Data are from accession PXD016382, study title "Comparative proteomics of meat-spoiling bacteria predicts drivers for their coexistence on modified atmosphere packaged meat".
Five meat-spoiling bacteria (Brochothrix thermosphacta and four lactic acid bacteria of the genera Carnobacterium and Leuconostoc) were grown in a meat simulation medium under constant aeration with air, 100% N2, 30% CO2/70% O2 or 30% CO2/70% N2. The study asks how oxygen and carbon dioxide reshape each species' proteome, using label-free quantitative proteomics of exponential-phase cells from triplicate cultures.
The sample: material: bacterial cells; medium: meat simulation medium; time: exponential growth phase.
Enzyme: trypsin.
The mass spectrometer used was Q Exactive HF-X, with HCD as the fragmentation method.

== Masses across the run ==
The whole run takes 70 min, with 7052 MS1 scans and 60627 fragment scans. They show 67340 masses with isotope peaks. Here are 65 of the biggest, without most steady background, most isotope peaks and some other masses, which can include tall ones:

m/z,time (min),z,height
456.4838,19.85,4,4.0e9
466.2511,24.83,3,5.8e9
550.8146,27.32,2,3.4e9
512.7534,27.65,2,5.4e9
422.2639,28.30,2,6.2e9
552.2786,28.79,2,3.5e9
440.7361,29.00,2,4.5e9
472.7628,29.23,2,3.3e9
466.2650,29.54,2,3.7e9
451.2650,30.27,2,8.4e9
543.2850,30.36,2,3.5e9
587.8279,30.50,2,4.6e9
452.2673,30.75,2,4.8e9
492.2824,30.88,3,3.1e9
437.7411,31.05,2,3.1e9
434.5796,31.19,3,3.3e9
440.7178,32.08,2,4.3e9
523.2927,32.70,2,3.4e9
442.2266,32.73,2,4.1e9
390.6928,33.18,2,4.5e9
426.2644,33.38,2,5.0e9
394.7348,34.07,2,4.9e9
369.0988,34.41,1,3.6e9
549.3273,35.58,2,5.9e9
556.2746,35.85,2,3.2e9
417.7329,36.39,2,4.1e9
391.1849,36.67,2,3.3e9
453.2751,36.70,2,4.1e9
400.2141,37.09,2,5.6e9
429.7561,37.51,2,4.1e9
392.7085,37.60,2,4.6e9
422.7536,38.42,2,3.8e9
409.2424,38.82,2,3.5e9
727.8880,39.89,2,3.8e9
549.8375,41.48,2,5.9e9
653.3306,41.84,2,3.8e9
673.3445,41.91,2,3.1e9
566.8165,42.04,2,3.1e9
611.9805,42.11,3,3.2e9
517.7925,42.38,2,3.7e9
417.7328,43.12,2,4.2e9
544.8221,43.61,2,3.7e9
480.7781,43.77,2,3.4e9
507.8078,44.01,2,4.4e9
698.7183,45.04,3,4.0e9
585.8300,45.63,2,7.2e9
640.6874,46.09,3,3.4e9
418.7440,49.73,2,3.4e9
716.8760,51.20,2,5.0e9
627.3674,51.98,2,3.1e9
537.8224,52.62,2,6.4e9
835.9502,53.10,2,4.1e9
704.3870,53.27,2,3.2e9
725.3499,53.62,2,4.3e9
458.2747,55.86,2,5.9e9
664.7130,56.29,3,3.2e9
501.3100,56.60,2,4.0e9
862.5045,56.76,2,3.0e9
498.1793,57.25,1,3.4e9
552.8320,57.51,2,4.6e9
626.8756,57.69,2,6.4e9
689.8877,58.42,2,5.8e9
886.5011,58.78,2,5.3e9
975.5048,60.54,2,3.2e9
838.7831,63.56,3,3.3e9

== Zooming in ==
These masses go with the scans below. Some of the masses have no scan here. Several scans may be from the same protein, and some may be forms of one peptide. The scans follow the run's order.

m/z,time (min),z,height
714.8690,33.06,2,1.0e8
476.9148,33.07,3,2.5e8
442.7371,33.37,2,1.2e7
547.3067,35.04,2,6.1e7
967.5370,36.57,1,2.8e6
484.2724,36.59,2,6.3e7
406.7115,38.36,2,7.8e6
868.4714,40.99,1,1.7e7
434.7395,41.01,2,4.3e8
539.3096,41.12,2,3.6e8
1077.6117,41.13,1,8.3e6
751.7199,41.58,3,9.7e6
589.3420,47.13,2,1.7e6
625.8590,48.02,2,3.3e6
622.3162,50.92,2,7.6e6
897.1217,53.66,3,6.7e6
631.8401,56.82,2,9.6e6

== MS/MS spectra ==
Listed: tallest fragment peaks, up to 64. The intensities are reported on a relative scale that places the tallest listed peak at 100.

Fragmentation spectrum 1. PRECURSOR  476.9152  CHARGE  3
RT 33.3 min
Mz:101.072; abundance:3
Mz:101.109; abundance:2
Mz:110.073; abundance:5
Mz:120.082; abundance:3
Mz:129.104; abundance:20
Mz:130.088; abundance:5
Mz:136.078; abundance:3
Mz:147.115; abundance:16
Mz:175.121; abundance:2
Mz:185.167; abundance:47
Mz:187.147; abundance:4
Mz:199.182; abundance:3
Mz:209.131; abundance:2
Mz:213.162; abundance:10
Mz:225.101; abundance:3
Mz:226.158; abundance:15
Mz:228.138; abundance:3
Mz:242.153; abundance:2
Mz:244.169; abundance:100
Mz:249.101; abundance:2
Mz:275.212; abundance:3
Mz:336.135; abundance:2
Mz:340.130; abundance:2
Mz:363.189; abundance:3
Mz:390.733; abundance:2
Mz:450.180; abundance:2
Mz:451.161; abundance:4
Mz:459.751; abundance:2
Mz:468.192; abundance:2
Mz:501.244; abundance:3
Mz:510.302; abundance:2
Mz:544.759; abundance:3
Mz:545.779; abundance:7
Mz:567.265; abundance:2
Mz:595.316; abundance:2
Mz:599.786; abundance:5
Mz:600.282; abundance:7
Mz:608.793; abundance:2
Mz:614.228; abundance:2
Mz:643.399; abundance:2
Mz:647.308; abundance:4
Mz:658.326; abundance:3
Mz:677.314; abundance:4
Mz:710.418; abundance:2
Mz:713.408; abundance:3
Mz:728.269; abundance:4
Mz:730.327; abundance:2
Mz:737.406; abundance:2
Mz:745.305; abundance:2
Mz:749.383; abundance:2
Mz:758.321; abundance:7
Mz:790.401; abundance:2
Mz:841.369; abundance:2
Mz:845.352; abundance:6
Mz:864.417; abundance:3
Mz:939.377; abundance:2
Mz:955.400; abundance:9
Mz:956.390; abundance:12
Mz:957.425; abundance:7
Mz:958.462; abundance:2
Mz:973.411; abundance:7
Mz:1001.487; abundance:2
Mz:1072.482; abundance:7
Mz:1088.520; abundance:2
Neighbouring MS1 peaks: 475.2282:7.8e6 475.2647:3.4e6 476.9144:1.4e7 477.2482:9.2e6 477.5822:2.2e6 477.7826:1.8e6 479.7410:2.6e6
Top candidate: LVQSHDYNLDPK
Assignment confidence: high, 99%
Close rivals: nothing close
Protein: Uncharacterized protein (KII88_00330, A0AB35FWB1)
Identified fragments: y1+ at 147.115 | y2+ at 244.169 | y6+ at 749.383 | y7+ at 864.417 | y8+ at 1001.487 | y8++ at 501.244 | y9+ at 1088.520 | y9++ at 544.759 | y10++ at 608.793 | y11++ at 658.326 | b2+ at 213.162 | y1-H2O+ at 129.104 | y1-NH3+ at 130.088 | y2-H2O+ at 226.158 | y10-H2O++ at 599.786 | y10-NH3++ at 600.282 | a2+ at 185.167 | int SH at 225.101 | int VQ at 228.138 | int SHD at 340.130 | int QSHD at 468.192 | imm Q at 101.072 | imm K at 101.109 | imm H at 110.073 | imm Y at 136.078

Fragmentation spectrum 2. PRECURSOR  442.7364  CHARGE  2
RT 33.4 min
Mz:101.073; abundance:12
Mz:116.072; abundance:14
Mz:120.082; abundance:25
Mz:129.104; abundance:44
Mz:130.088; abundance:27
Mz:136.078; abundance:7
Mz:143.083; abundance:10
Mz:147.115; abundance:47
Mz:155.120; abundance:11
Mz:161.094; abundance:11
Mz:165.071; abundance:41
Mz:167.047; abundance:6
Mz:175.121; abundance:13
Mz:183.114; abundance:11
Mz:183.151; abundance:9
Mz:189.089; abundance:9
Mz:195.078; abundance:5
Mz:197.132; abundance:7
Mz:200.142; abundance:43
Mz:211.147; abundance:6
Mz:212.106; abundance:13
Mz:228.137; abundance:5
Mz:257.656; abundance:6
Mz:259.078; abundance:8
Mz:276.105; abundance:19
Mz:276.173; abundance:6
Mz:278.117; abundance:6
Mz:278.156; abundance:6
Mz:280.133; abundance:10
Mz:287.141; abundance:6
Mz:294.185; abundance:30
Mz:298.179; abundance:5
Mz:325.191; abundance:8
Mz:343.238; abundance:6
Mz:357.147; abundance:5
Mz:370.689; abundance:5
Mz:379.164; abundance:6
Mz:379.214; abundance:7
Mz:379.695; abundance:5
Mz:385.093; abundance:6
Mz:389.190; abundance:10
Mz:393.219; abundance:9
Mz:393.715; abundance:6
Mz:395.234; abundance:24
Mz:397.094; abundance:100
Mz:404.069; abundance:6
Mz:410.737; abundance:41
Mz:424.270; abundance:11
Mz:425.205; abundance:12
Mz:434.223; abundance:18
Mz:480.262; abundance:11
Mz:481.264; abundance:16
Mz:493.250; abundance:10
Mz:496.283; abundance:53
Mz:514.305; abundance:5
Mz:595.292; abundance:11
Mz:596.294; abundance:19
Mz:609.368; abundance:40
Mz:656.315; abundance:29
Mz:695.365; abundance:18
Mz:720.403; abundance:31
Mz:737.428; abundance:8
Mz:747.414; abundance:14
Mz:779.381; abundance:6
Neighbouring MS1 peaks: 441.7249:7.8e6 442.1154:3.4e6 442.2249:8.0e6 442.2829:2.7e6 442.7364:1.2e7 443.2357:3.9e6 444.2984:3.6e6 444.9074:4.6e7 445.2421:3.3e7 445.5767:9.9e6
Top candidate: M[Oxidation]QITTFK
Assignment confidence: high, 99%
Close rivals: nothing close
Protein: Uncharacterized protein (KII88_00330, A0AB35FWB1)
Identified fragments: y1+ at 147.115 | y2+ at 294.185 | y3+ at 395.234 | y4+ at 496.283 | y5+ at 609.368 | y6+ at 737.428 | b2+ at 276.105 | b3+ at 389.190 | y1-H2O+ at 129.104 | y1-NH3+ at 130.088 | y2-H2O+ at 276.173 | y6-NH3+ at 720.403 | b2-CH4SO+ at 212.106 | b2-NH3+ at 259.078 | b3-CH4SO+ at 325.191 | precursor-CH4SO++ at 410.737 | precursor-NH3++ at 434.223 | imm Q at 101.073 | imm F at 120.082

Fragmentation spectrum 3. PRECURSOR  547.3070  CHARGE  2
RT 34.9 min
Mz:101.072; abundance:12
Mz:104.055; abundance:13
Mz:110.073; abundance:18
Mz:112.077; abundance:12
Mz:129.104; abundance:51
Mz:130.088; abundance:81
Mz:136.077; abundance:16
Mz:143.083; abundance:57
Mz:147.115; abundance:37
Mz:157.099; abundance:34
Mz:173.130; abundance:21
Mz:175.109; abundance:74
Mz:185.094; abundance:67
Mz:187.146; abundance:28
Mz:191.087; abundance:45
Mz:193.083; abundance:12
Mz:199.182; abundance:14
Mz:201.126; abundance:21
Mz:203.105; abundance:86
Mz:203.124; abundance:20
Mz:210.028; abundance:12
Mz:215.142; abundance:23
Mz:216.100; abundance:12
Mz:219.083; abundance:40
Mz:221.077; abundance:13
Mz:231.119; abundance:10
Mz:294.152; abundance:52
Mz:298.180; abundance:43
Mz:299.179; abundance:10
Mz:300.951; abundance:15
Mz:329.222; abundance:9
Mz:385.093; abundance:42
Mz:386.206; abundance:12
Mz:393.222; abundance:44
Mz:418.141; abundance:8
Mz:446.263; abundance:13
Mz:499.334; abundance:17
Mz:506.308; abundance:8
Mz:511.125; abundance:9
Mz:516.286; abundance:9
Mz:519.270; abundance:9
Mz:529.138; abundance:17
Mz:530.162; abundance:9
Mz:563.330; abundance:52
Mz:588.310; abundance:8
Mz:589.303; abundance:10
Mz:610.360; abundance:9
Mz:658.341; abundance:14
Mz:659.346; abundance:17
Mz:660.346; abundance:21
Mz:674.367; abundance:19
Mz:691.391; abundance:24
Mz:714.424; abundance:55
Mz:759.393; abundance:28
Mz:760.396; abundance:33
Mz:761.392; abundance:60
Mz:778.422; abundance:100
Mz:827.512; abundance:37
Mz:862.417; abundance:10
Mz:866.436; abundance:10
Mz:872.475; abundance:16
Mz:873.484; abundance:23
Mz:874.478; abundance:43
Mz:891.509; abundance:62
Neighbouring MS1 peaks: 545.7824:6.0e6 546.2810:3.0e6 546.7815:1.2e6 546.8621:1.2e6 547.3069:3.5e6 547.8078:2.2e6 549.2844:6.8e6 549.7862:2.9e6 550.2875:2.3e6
Top candidate: TTLSQGIVM[Oxidation]K
Assignment confidence: high, 99%
Close rivals: nothing close
Protein: Uncharacterized protein (KII88_00330, A0AB35FWB1)
Identified fragments: y1+ at 147.115 | y2+ at 294.152 | y3+ at 393.222 | y4+ at 506.308 | y5+ at 563.330 | y6+ at 691.391 | y7+ at 778.422 | y8+ at 891.509 | y8++ at 446.263 | b2+ at 203.105 | b6+ at 588.310 | y1-H2O+ at 129.104 | y1-NH3+ at 130.088 | y3-CH4SO+ at 329.222 | y5-CH4SO+ at 499.334 | y6-NH3+ at 674.367 | y7-CH4SO+ at 714.424 | y7-NH3+ at 761.392 | y8-CH4SO+ at 827.512 | y8-NH3+ at 874.478 | b2-H2O+ at 185.094 | b3-H2O+ at 298.180 | a2+ at 175.109 | int LS-CO at 173.130 | int TL-CO at 187.146 | int LS at 201.126 | int TL at 215.142 | int SQ at 216.100 | int LSQG at 386.206 | imm Q at 101.072 | imm M at 104.055

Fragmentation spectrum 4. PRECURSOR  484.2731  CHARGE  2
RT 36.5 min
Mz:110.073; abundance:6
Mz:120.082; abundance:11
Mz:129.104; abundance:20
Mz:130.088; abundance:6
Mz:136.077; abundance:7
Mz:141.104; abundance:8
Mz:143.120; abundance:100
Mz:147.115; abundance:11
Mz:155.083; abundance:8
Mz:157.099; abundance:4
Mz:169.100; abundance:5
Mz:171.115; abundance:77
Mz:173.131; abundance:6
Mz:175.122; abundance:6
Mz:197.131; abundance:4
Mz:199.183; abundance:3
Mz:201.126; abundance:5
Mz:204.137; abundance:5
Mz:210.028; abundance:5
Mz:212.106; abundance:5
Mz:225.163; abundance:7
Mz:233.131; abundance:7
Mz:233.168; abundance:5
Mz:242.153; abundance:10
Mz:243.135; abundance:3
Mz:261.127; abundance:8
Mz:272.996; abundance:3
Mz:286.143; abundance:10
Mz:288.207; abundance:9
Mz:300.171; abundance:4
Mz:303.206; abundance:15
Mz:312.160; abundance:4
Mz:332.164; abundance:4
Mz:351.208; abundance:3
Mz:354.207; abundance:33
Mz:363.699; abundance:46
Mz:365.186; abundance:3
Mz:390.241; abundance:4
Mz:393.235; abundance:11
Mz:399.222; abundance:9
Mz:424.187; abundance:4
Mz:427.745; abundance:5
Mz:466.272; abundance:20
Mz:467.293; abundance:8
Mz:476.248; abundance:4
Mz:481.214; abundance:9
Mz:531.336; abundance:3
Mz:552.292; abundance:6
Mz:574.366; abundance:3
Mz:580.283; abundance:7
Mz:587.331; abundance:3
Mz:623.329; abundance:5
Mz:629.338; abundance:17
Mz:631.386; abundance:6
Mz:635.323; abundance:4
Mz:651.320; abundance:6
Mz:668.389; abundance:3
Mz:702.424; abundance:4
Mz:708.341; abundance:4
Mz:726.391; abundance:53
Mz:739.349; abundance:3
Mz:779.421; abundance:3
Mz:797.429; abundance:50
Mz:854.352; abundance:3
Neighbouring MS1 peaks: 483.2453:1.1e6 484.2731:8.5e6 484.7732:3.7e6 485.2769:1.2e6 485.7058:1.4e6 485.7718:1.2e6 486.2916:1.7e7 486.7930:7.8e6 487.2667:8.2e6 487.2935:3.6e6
Top candidate: AVAPYYGVK
Assignment confidence: high, 99%
Close rivals: nothing close
Protein: Uncharacterized protein (KII88_00330, A0AB35FWB1)
Identified fragments: y1+ at 147.115 | y3+ at 303.206 | y4+ at 466.272 | y5+ at 629.338 | y6+ at 726.391 | y6++ at 363.699 | y7+ at 797.429 | y7++ at 399.222 | b2+ at 171.115 | b3+ at 242.153 | y1-H2O+ at 129.104 | y1-NH3+ at 130.088 | a2+ at 143.120 | int AP-CO at 141.104 | int GV at 157.099 | int AP at 169.100 | int PY-CO at 233.131 | int PY at 261.127 | int APY at 332.164 | int PYYG at 481.214 | int PYYGV at 580.283 | imm Y at 136.077

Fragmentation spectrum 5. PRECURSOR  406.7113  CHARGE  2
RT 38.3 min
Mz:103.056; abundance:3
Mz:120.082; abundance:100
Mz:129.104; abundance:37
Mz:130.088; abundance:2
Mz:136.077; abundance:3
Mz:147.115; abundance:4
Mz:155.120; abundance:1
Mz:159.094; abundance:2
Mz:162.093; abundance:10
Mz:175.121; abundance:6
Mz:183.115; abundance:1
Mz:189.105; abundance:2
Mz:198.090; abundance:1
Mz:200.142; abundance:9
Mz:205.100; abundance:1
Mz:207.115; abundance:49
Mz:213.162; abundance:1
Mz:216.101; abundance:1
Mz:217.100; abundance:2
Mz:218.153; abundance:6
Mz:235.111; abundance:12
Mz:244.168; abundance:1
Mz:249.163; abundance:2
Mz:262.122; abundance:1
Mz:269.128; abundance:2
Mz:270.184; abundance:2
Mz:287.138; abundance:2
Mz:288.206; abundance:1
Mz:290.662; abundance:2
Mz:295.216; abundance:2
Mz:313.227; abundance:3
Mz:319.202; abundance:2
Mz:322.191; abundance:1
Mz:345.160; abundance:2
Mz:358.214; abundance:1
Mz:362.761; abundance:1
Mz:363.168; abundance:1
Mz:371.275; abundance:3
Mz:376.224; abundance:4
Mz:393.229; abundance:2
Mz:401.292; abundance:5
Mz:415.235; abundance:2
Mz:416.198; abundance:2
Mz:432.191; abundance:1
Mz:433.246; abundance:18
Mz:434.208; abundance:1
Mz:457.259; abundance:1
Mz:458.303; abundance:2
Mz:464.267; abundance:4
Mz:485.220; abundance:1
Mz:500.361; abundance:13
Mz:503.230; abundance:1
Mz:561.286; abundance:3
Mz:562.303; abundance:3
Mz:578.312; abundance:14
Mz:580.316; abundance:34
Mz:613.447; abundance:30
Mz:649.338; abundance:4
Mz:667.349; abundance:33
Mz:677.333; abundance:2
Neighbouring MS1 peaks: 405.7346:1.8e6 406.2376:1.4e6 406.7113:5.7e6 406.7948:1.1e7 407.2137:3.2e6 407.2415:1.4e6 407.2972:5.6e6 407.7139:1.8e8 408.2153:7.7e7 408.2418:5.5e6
Top candidate: SFNAAFR
Assignment confidence: high, 99%
Close rivals: nothing close
Protein: Adenine DNA glycosylase (mutY, A0AB35G185)
Identified fragments: y1+ at 175.121 | y2+ at 322.191 | y3+ at 393.229 | y4+ at 464.267 | y5+ at 578.312 | b2+ at 235.111 | y5-NH3+ at 561.286 | b2-H2O+ at 217.100 | a2+ at 207.115 | int FN at 262.122 | imm F at 120.082

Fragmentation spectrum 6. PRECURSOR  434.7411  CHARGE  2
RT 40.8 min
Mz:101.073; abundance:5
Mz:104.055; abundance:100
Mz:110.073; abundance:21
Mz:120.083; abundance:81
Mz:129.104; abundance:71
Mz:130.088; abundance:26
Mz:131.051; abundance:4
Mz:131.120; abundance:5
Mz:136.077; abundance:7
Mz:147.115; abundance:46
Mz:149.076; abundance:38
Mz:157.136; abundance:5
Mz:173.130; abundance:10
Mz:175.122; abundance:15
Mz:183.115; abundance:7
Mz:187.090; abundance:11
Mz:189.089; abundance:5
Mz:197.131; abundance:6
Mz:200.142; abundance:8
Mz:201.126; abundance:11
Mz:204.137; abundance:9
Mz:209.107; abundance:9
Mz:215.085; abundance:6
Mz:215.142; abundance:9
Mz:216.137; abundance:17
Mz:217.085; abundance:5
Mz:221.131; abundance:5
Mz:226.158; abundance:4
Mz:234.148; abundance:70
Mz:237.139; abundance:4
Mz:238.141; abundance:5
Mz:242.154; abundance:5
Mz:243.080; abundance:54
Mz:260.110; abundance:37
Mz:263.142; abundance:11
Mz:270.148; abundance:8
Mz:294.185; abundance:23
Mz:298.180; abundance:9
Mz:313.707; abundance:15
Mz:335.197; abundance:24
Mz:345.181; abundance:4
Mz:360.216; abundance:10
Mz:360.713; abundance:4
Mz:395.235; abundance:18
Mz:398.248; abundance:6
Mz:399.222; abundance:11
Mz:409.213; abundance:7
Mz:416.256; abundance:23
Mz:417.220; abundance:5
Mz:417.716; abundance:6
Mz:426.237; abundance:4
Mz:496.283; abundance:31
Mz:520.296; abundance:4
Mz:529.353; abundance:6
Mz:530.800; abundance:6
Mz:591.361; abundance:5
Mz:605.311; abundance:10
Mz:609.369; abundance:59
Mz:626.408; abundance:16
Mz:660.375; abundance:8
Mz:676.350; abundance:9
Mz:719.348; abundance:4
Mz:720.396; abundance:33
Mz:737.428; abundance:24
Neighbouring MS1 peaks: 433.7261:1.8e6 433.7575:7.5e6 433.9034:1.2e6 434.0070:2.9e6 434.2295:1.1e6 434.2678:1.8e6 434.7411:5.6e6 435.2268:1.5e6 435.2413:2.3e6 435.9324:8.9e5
Relative to scan 2, the neutral mass is about 15.99 Da lighter. The peaks in common include that scan's y1+, y2+, y3+, y4+, y5+ and y6+. Shifted by that mass: that scan's b2+ to 260.110.
Top candidate: MQITTFK
Assignment confidence: high, 99%
Close rivals: nothing close
Protein: Uncharacterized protein (KII88_00330, A0AB35FWB1)
Identified fragments: y1+ at 147.115 | y2+ at 294.185 | y3+ at 395.235 | y4+ at 496.283 | y5+ at 609.369 | y6+ at 737.428 | b2+ at 260.110 | y1-H2O+ at 129.104 | y1-NH3+ at 130.088 | y5-H2O+ at 591.361 | y6-NH3+ at 720.396 | y6-H2O++ at 360.216 | b2-NH3+ at 243.080 | int IT-H2O at 197.131 | int IT at 215.142 | int QI at 242.154 | imm Q at 101.073 | imm M at 104.055 | imm F at 120.083

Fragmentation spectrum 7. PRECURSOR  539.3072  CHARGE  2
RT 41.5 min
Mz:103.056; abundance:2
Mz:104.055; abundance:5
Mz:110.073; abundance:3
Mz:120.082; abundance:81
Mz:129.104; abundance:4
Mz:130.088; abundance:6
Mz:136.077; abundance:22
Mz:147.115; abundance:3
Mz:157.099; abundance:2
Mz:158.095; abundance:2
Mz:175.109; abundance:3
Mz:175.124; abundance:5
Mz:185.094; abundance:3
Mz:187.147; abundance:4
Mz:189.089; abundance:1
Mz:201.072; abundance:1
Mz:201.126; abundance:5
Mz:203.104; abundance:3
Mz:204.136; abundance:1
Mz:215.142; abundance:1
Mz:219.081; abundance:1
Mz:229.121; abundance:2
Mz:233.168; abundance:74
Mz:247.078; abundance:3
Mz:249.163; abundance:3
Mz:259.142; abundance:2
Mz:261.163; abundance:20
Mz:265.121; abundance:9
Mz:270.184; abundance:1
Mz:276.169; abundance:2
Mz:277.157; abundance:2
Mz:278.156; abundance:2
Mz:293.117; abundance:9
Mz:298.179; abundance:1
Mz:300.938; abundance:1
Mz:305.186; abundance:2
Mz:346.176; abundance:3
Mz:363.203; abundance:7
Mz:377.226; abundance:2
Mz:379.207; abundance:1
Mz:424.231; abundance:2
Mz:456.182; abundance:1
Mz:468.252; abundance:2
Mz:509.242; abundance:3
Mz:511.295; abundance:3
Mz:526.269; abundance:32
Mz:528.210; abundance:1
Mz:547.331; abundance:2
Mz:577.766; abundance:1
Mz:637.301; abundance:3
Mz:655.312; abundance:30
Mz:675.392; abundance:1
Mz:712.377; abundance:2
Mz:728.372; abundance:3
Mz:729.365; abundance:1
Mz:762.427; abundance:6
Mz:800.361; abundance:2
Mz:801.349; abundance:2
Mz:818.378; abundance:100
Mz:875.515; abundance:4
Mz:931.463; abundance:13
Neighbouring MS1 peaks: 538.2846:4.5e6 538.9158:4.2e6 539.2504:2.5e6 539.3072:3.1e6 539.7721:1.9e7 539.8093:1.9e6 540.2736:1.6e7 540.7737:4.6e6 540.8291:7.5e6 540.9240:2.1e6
Compared with scan 3, this peptide measures about 16.00 Da lighter. Shared peaks include that scan's b2+ and y1+. Shifted by that mass: scan 3's y2+ to 278.156, y3+ to 377.226, y5+ to 547.331, y6+ to 675.392, y7+ to 762.427.
Top candidate: TTLSQGIVMK
Assignment confidence: fairly high, 90%
Close rivals: nothing close
Protein: Uncharacterized protein (KII88_00330, A0AB35FWB1)
Identified fragments: y1+ at 147.115 | y2+ at 278.156 | y3+ at 377.226 | y5+ at 547.331 | y6+ at 675.392 | y7+ at 762.427 | y8+ at 875.515 | b2+ at 203.104 | y1-H2O+ at 129.104 | y1-NH3+ at 130.088 | b2-H2O+ at 185.094 | b3-H2O+ at 298.179 | a2+ at 175.109 | imm M at 104.055
Further peaks fit a co-eluting peptide: FLYEYSTR [z=2] - b2+ at 261.163 | y2+ at 276.169 | y3+ at 363.203 | b3+ at 424.231 | y4+ at 526.269 | y5+ at 655.312 | y6+ at 818.378 | y7+ at 931.463

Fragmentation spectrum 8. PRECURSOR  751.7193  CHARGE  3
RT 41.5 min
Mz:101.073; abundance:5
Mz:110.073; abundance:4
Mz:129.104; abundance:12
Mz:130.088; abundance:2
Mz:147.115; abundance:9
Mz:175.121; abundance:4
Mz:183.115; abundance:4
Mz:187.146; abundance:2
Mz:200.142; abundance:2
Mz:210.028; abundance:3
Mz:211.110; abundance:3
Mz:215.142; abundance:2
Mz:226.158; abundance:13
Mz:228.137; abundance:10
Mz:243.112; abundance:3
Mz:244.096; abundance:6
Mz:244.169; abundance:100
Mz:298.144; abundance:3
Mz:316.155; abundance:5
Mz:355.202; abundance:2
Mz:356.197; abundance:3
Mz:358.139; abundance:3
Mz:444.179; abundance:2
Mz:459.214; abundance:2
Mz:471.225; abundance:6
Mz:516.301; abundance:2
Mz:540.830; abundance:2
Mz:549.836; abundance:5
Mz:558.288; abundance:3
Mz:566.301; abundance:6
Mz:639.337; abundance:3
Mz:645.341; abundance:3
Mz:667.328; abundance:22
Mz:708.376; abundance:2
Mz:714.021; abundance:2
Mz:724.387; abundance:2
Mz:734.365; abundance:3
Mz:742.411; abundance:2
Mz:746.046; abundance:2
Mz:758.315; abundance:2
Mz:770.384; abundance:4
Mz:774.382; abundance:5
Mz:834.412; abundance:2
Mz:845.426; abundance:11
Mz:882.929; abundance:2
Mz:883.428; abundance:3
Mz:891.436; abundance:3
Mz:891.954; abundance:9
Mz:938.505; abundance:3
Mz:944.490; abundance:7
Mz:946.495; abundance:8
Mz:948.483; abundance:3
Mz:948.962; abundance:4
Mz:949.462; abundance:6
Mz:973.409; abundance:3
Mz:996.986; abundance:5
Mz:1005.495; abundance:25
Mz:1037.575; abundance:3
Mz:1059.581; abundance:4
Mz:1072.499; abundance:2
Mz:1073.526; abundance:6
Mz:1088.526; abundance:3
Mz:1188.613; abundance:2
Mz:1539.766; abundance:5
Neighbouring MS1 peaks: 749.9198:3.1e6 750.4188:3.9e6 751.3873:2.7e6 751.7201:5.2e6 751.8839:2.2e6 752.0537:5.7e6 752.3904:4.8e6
Compared with scan 1, the neutral mass is about 824.41 Da heavier. Recurring here: scan 1's y1+ and y2+. Moved by the same mass: that scan's b2+ to 1037.575 (b9+ here).
Top candidate: LNQDPEKLVQSHDYNLDPK
Assignment confidence: high, 99%
Close rivals: nothing close
Protein: Uncharacterized protein (KII88_00330, A0AB35FWB1)
Identified fragments: y1+ at 147.115 | y2+ at 244.169 | y18+++ at 714.021 | b2+ at 228.137 | b3+ at 356.197 | b4+ at 471.225 | b8+ at 938.505 | b9+ at 1037.575 | b14++ at 834.412 | b15++ at 891.436 | b17++ at 1005.495 | y1-H2O+ at 129.104 | y1-NH3+ at 130.088 | y2-H2O+ at 226.158 | b2-NH3+ at 211.110 | b15-NH3++ at 882.929 | b17-NH3++ at 996.986 | a2+ at 200.142 | precursor-NH3+++ at 746.046 | int NQ at 243.112 | int QD at 244.096 | int PEK at 355.202 | int NQD at 358.139 | imm Q at 101.073 | imm H at 110.073 | b15-NH3++ 13C at 883.428

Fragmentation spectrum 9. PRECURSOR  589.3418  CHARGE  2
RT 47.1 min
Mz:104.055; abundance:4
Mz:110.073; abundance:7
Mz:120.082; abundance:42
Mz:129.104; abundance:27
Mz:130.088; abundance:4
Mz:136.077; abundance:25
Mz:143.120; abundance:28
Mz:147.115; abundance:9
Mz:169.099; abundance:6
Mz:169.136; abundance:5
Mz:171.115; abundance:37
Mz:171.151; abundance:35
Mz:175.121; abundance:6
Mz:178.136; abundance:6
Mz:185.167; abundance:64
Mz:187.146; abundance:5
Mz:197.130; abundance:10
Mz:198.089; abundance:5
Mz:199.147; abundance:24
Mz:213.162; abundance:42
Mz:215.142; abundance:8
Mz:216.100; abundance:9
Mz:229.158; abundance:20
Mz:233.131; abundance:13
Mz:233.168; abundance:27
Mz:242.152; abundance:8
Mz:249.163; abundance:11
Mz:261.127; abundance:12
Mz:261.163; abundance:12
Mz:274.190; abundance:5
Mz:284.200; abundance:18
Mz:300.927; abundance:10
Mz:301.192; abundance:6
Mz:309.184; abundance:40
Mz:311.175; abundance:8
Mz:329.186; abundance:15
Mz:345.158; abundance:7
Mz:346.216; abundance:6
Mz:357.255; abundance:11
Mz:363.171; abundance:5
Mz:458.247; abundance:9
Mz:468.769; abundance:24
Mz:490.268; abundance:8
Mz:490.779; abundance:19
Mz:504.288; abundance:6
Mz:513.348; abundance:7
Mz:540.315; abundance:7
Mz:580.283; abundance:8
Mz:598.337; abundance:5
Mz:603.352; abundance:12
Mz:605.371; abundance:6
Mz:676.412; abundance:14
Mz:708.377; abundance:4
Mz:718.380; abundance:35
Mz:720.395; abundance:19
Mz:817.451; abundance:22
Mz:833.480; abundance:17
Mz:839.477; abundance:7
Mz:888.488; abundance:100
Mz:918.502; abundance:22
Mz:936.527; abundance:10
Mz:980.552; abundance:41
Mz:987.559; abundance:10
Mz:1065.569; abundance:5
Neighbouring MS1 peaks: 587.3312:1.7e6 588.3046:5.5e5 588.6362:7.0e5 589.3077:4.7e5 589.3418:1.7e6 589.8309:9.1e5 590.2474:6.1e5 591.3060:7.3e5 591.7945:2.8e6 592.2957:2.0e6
Compared with scan 4, the neutral mass is about 210.14 Da heavier. Shared peaks include scan 4's b2+ and b3+. Shifted by that mass: that scan's y1+ to 357.255 (y3+ here), y3+ to 513.348 (y5+ here), y4+ to 676.412 (y6+ here), y5+ to 839.477 (y7+ here), y6+ to 936.527 (y8+ here).
Top candidate: AVAPYYGVKPL
Assignment confidence: high, 99%
Close rivals: nothing close
Protein: Uncharacterized protein (KII88_00330, A0AB35FWB1)
Identified fragments: y2+ at 229.158 | y3+ at 357.255 | y5+ at 513.348 | y6+ at 676.412 | y7+ at 839.477 | y8+ at 936.527 | y8++ at 468.769 | y9++ at 504.288 | b2+ at 171.115 | b3+ at 242.152 | a2+ at 143.120 | imm Y at 136.077

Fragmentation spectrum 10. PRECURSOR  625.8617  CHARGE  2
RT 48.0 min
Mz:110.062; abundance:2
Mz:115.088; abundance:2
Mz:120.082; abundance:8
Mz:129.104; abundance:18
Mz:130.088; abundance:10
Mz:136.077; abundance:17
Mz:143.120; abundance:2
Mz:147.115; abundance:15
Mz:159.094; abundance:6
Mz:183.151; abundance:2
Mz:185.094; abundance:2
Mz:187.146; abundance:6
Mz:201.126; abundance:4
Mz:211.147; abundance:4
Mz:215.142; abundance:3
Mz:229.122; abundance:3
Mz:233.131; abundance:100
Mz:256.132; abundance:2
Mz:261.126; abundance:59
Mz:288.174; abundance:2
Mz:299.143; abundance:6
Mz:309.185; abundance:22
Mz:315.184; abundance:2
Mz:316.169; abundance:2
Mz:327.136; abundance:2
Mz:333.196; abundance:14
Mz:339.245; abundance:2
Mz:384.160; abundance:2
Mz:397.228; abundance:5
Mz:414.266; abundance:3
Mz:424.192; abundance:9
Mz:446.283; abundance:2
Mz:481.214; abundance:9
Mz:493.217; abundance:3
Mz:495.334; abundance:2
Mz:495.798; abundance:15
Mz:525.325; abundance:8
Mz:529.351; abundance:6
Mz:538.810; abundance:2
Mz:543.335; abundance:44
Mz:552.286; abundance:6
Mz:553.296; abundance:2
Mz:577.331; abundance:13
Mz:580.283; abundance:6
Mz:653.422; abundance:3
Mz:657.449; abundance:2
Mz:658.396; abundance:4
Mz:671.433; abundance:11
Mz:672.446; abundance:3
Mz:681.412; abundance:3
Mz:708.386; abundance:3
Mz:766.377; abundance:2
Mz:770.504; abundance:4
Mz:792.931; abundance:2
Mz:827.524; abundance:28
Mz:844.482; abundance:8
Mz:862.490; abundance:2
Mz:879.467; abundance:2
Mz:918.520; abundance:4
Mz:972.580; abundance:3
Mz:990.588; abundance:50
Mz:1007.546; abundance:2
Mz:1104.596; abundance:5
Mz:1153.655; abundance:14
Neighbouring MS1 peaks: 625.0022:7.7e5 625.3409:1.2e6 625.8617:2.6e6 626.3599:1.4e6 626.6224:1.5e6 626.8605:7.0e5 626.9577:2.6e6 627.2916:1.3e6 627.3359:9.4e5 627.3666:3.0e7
Top candidate: PYYGVKPLWK
Assignment confidence: high, 99%
Close rivals: nothing close
Protein: Uncharacterized protein (KII88_00330, A0AB35FWB1)
Identified fragments: y1+ at 147.115 | y2+ at 333.196 | y3+ at 446.283 | y4+ at 543.335 | y5+ at 671.433 | y6+ at 770.504 | y7+ at 827.524 | y7++ at 414.266 | y8+ at 990.588 | y8++ at 495.798 | y9+ at 1153.655 | y9++ at 577.331 | b2+ at 261.126 | b3+ at 424.192 | b4+ at 481.214 | b5+ at 580.283 | b6+ at 708.386 | b8+ at 918.520 | b9+ at 1104.596 | y1-H2O+ at 129.104 | y1-NH3+ at 130.088 | y2-H2O+ at 315.184 | y2-NH3+ at 316.169 | y4-H2O+ at 525.325 | a2+ at 233.131 | a5+ at 552.286 | int PL-CO at 183.151 | int PL at 211.147 | int YY-CO at 299.143 | int YY at 327.136 | int KPL at 339.245 | int YYG at 384.160 | int PLW at 397.228 | imm Y at 136.077 | imm W at 159.094

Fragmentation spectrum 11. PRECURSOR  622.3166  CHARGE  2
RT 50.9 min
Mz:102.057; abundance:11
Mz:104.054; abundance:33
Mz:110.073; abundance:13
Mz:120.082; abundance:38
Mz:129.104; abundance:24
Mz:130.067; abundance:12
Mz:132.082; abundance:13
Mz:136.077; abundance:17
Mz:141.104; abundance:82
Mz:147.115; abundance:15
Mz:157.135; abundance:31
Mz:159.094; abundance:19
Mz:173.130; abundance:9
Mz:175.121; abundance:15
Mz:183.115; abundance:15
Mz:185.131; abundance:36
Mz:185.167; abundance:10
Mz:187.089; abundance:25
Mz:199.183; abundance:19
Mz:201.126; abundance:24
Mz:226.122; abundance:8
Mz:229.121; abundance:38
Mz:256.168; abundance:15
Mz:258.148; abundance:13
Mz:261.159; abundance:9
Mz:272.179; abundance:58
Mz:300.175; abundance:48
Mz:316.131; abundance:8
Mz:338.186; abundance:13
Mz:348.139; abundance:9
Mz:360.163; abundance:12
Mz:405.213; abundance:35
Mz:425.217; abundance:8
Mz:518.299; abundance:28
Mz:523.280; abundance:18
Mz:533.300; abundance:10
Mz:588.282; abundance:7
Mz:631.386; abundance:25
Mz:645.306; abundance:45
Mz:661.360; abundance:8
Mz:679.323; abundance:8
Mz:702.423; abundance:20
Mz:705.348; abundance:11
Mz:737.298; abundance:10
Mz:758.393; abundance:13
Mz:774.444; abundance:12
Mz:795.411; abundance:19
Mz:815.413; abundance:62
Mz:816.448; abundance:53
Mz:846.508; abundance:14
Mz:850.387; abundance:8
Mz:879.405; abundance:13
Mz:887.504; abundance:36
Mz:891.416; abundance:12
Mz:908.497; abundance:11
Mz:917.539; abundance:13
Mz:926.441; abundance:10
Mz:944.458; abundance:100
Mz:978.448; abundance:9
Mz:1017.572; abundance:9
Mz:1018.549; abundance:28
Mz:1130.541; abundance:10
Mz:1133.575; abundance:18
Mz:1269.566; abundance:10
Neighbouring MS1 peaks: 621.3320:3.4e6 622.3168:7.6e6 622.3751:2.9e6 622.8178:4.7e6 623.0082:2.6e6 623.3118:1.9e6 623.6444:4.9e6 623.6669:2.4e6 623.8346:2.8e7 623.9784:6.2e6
Top candidate: LWEGLGYYSR
Assignment confidence: high, 99%
Close rivals: nothing close
Protein: Adenine DNA glycosylase (mutY, A0AB35G185)
Identified fragments: y1+ at 175.121 | y3+ at 425.217 | y4+ at 588.282 | y5+ at 645.306 | y6+ at 758.393 | y7+ at 815.413 | y8+ at 944.458 | y9+ at 1130.541 | b2+ at 300.175 | y8-H2O+ at 926.441 | a2+ at 272.179 | imm E at 102.057 | imm Y at 136.077 | imm W at 159.094

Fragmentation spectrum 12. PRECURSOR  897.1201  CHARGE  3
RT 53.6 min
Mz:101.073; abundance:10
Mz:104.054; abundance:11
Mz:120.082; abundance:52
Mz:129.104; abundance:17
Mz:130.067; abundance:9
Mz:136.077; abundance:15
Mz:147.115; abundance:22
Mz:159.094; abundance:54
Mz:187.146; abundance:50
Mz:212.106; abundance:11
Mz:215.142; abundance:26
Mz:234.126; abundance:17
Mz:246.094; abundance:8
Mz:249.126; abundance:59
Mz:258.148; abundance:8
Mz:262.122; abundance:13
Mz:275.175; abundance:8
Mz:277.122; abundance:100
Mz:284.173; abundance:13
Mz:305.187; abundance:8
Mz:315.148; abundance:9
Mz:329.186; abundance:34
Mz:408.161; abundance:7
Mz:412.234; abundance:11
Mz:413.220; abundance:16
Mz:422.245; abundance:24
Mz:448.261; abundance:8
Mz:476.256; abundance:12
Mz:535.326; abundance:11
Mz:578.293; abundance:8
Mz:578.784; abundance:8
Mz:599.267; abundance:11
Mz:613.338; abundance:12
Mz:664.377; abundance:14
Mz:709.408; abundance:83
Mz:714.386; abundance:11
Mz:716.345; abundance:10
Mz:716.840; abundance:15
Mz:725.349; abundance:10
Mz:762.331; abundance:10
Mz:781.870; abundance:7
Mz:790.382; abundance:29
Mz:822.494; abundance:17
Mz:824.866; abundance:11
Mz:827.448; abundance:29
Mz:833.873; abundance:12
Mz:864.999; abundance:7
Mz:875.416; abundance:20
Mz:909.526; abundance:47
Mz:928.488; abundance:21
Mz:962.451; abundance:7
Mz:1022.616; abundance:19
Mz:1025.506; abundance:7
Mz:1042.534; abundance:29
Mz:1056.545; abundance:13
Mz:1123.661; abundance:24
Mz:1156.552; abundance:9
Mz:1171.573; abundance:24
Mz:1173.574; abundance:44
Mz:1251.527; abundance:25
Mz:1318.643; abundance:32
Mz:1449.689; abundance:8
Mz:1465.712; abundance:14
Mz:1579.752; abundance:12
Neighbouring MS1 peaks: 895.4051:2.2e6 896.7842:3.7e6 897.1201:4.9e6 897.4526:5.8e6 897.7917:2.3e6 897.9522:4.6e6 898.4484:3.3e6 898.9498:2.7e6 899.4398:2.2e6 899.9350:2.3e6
Top candidate: MPNQQYLSSSDWQTLSLPTVQHK picked at isotope +1
Assignment confidence: high, 98%
Close rivals: nothing close
Protein: Adenine DNA glycosylase (mutY, A0AB35G185)
Identified fragments: y1+ at 147.115 | y2+ at 284.173 | y3+ at 412.234 | y6+ at 709.408 | y7+ at 822.494 | y8+ at 909.526 | y9+ at 1022.616 | y10+ at 1123.661 | b5+ at 599.267 | b6+ at 762.331 | b7+ at 875.416 | b8+ at 962.451 | y1-H2O+ at 129.104 | a3+ at 315.148 | int TVQ at 329.186 | imm Q at 101.073 | imm M at 104.054 | imm Y at 136.077 | imm W at 159.094

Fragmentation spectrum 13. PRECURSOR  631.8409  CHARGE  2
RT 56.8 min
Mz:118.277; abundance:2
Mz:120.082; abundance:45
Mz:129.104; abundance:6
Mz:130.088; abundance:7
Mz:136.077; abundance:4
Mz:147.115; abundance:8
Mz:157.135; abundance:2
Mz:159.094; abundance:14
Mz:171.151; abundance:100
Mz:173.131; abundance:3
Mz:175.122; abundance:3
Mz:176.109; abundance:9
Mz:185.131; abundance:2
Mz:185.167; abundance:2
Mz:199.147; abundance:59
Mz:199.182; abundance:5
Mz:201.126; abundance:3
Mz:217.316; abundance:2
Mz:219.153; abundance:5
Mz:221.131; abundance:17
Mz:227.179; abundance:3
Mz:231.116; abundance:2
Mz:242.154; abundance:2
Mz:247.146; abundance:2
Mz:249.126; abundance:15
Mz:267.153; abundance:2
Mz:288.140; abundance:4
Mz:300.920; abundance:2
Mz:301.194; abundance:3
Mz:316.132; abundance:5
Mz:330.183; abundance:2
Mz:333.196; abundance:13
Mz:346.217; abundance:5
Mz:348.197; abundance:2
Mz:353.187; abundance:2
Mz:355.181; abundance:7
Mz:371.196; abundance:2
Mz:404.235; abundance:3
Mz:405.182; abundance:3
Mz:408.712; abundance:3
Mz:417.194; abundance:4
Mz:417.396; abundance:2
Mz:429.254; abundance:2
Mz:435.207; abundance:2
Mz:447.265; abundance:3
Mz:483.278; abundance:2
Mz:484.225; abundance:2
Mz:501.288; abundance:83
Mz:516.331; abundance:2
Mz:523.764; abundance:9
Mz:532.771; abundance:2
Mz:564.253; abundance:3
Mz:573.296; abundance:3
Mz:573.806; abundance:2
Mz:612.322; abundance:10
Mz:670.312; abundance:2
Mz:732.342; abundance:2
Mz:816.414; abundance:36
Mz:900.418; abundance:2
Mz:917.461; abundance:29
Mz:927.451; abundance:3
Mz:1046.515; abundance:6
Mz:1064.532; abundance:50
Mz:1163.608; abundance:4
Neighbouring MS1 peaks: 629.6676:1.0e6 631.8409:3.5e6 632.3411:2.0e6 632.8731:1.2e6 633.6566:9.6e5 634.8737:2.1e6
Top candidate: VVFTWEPAWK
Assignment confidence: high, 99%
Close rivals: nothing close
Protein: Metal-sulfur cluster assembly factor (KIJ07_01730, A0ABS7V1A0)
Identified fragments: y1+ at 147.115 | y2+ at 333.196 | y3+ at 404.235 | y4+ at 501.288 | y6+ at 816.414 | y6++ at 408.712 | y7+ at 917.461 | y8+ at 1064.532 | y8++ at 532.771 | y9+ at 1163.608 | b2+ at 199.147 | b3+ at 346.217 | b4+ at 447.265 | y1-H2O+ at 129.104 | y1-NH3+ at 130.088 | y4-H2O+ at 483.278 | y5-H2O+ at 612.322 | y8-H2O+ at 1046.515 | y8-H2O++ at 523.764 | y9-H2O++ at 573.296 | b4-H2O+ at 429.254 | a2+ at 171.151 | int VF-CO at 219.153 | int FT-CO at 221.131 | int FT-H2O at 231.116 | int VF at 247.146 | int FT at 249.126 | int TW at 288.140 | int WE at 316.132 | int VFT-H2O at 330.183 | int VFT at 348.197 | int PAW at 355.181 | int FTW at 435.207 | int WEPA at 484.225 | int FTWE at 564.253 | imm F at 120.082 | imm W at 159.094

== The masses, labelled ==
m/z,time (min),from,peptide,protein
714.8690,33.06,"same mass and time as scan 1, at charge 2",LVQSHDYNLDPK,Uncharacterized protein (A0AB35FWB1)
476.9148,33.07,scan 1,LVQSHDYNLDPK,Uncharacterized protein (A0AB35FWB1)
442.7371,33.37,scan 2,M[Oxidation]QITTFK,Uncharacterized protein (A0AB35FWB1)
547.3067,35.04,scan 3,TTLSQGIVM[Oxidation]K,Uncharacterized protein (A0AB35FWB1)
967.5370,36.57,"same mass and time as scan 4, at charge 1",AVAPYYGVK,Uncharacterized protein (A0AB35FWB1)
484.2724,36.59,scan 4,AVAPYYGVK,Uncharacterized protein (A0AB35FWB1)
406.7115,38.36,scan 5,SFNAAFR,mutY
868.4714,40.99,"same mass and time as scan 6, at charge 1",MQITTFK,Uncharacterized protein (A0AB35FWB1)
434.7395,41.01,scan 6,MQITTFK,Uncharacterized protein (A0AB35FWB1)
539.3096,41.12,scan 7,TTLSQGIVMK,Uncharacterized protein (A0AB35FWB1)
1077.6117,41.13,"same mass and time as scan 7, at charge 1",TTLSQGIVMK,Uncharacterized protein (A0AB35FWB1)
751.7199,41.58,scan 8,LNQDPEKLVQSHDYNLDPK,Uncharacterized protein (A0AB35FWB1)
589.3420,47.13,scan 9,AVAPYYGVKPL,Uncharacterized protein (A0AB35FWB1)
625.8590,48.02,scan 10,PYYGVKPLWK,Uncharacterized protein (A0AB35FWB1)
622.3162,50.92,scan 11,LWEGLGYYSR,mutY
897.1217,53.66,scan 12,MPNQQYLSSSDWQTLSLPTVQHK picked at isotope +1,mutY
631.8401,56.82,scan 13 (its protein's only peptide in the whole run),VVFTWEPAWK,Metal-sulfur cluster assembly factor (A0ABS7V1A0) (rests on one peptide)

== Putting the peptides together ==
- Scans 1, 2, 3, 4, 6, 7, 8, 9 and 10: 7 peptides of Uncharacterized protein (KII88_00330, A0AB35FWB1). These scans cover residues 1-26 and 78-100 of its 133 residues.
- Scans 5, 11 and 12: 3 peptides of Adenine DNA glycosylase (mutY, A0AB35G185). These scans cover residues 82-91, 212-218 and 309-331 of its 340 residues.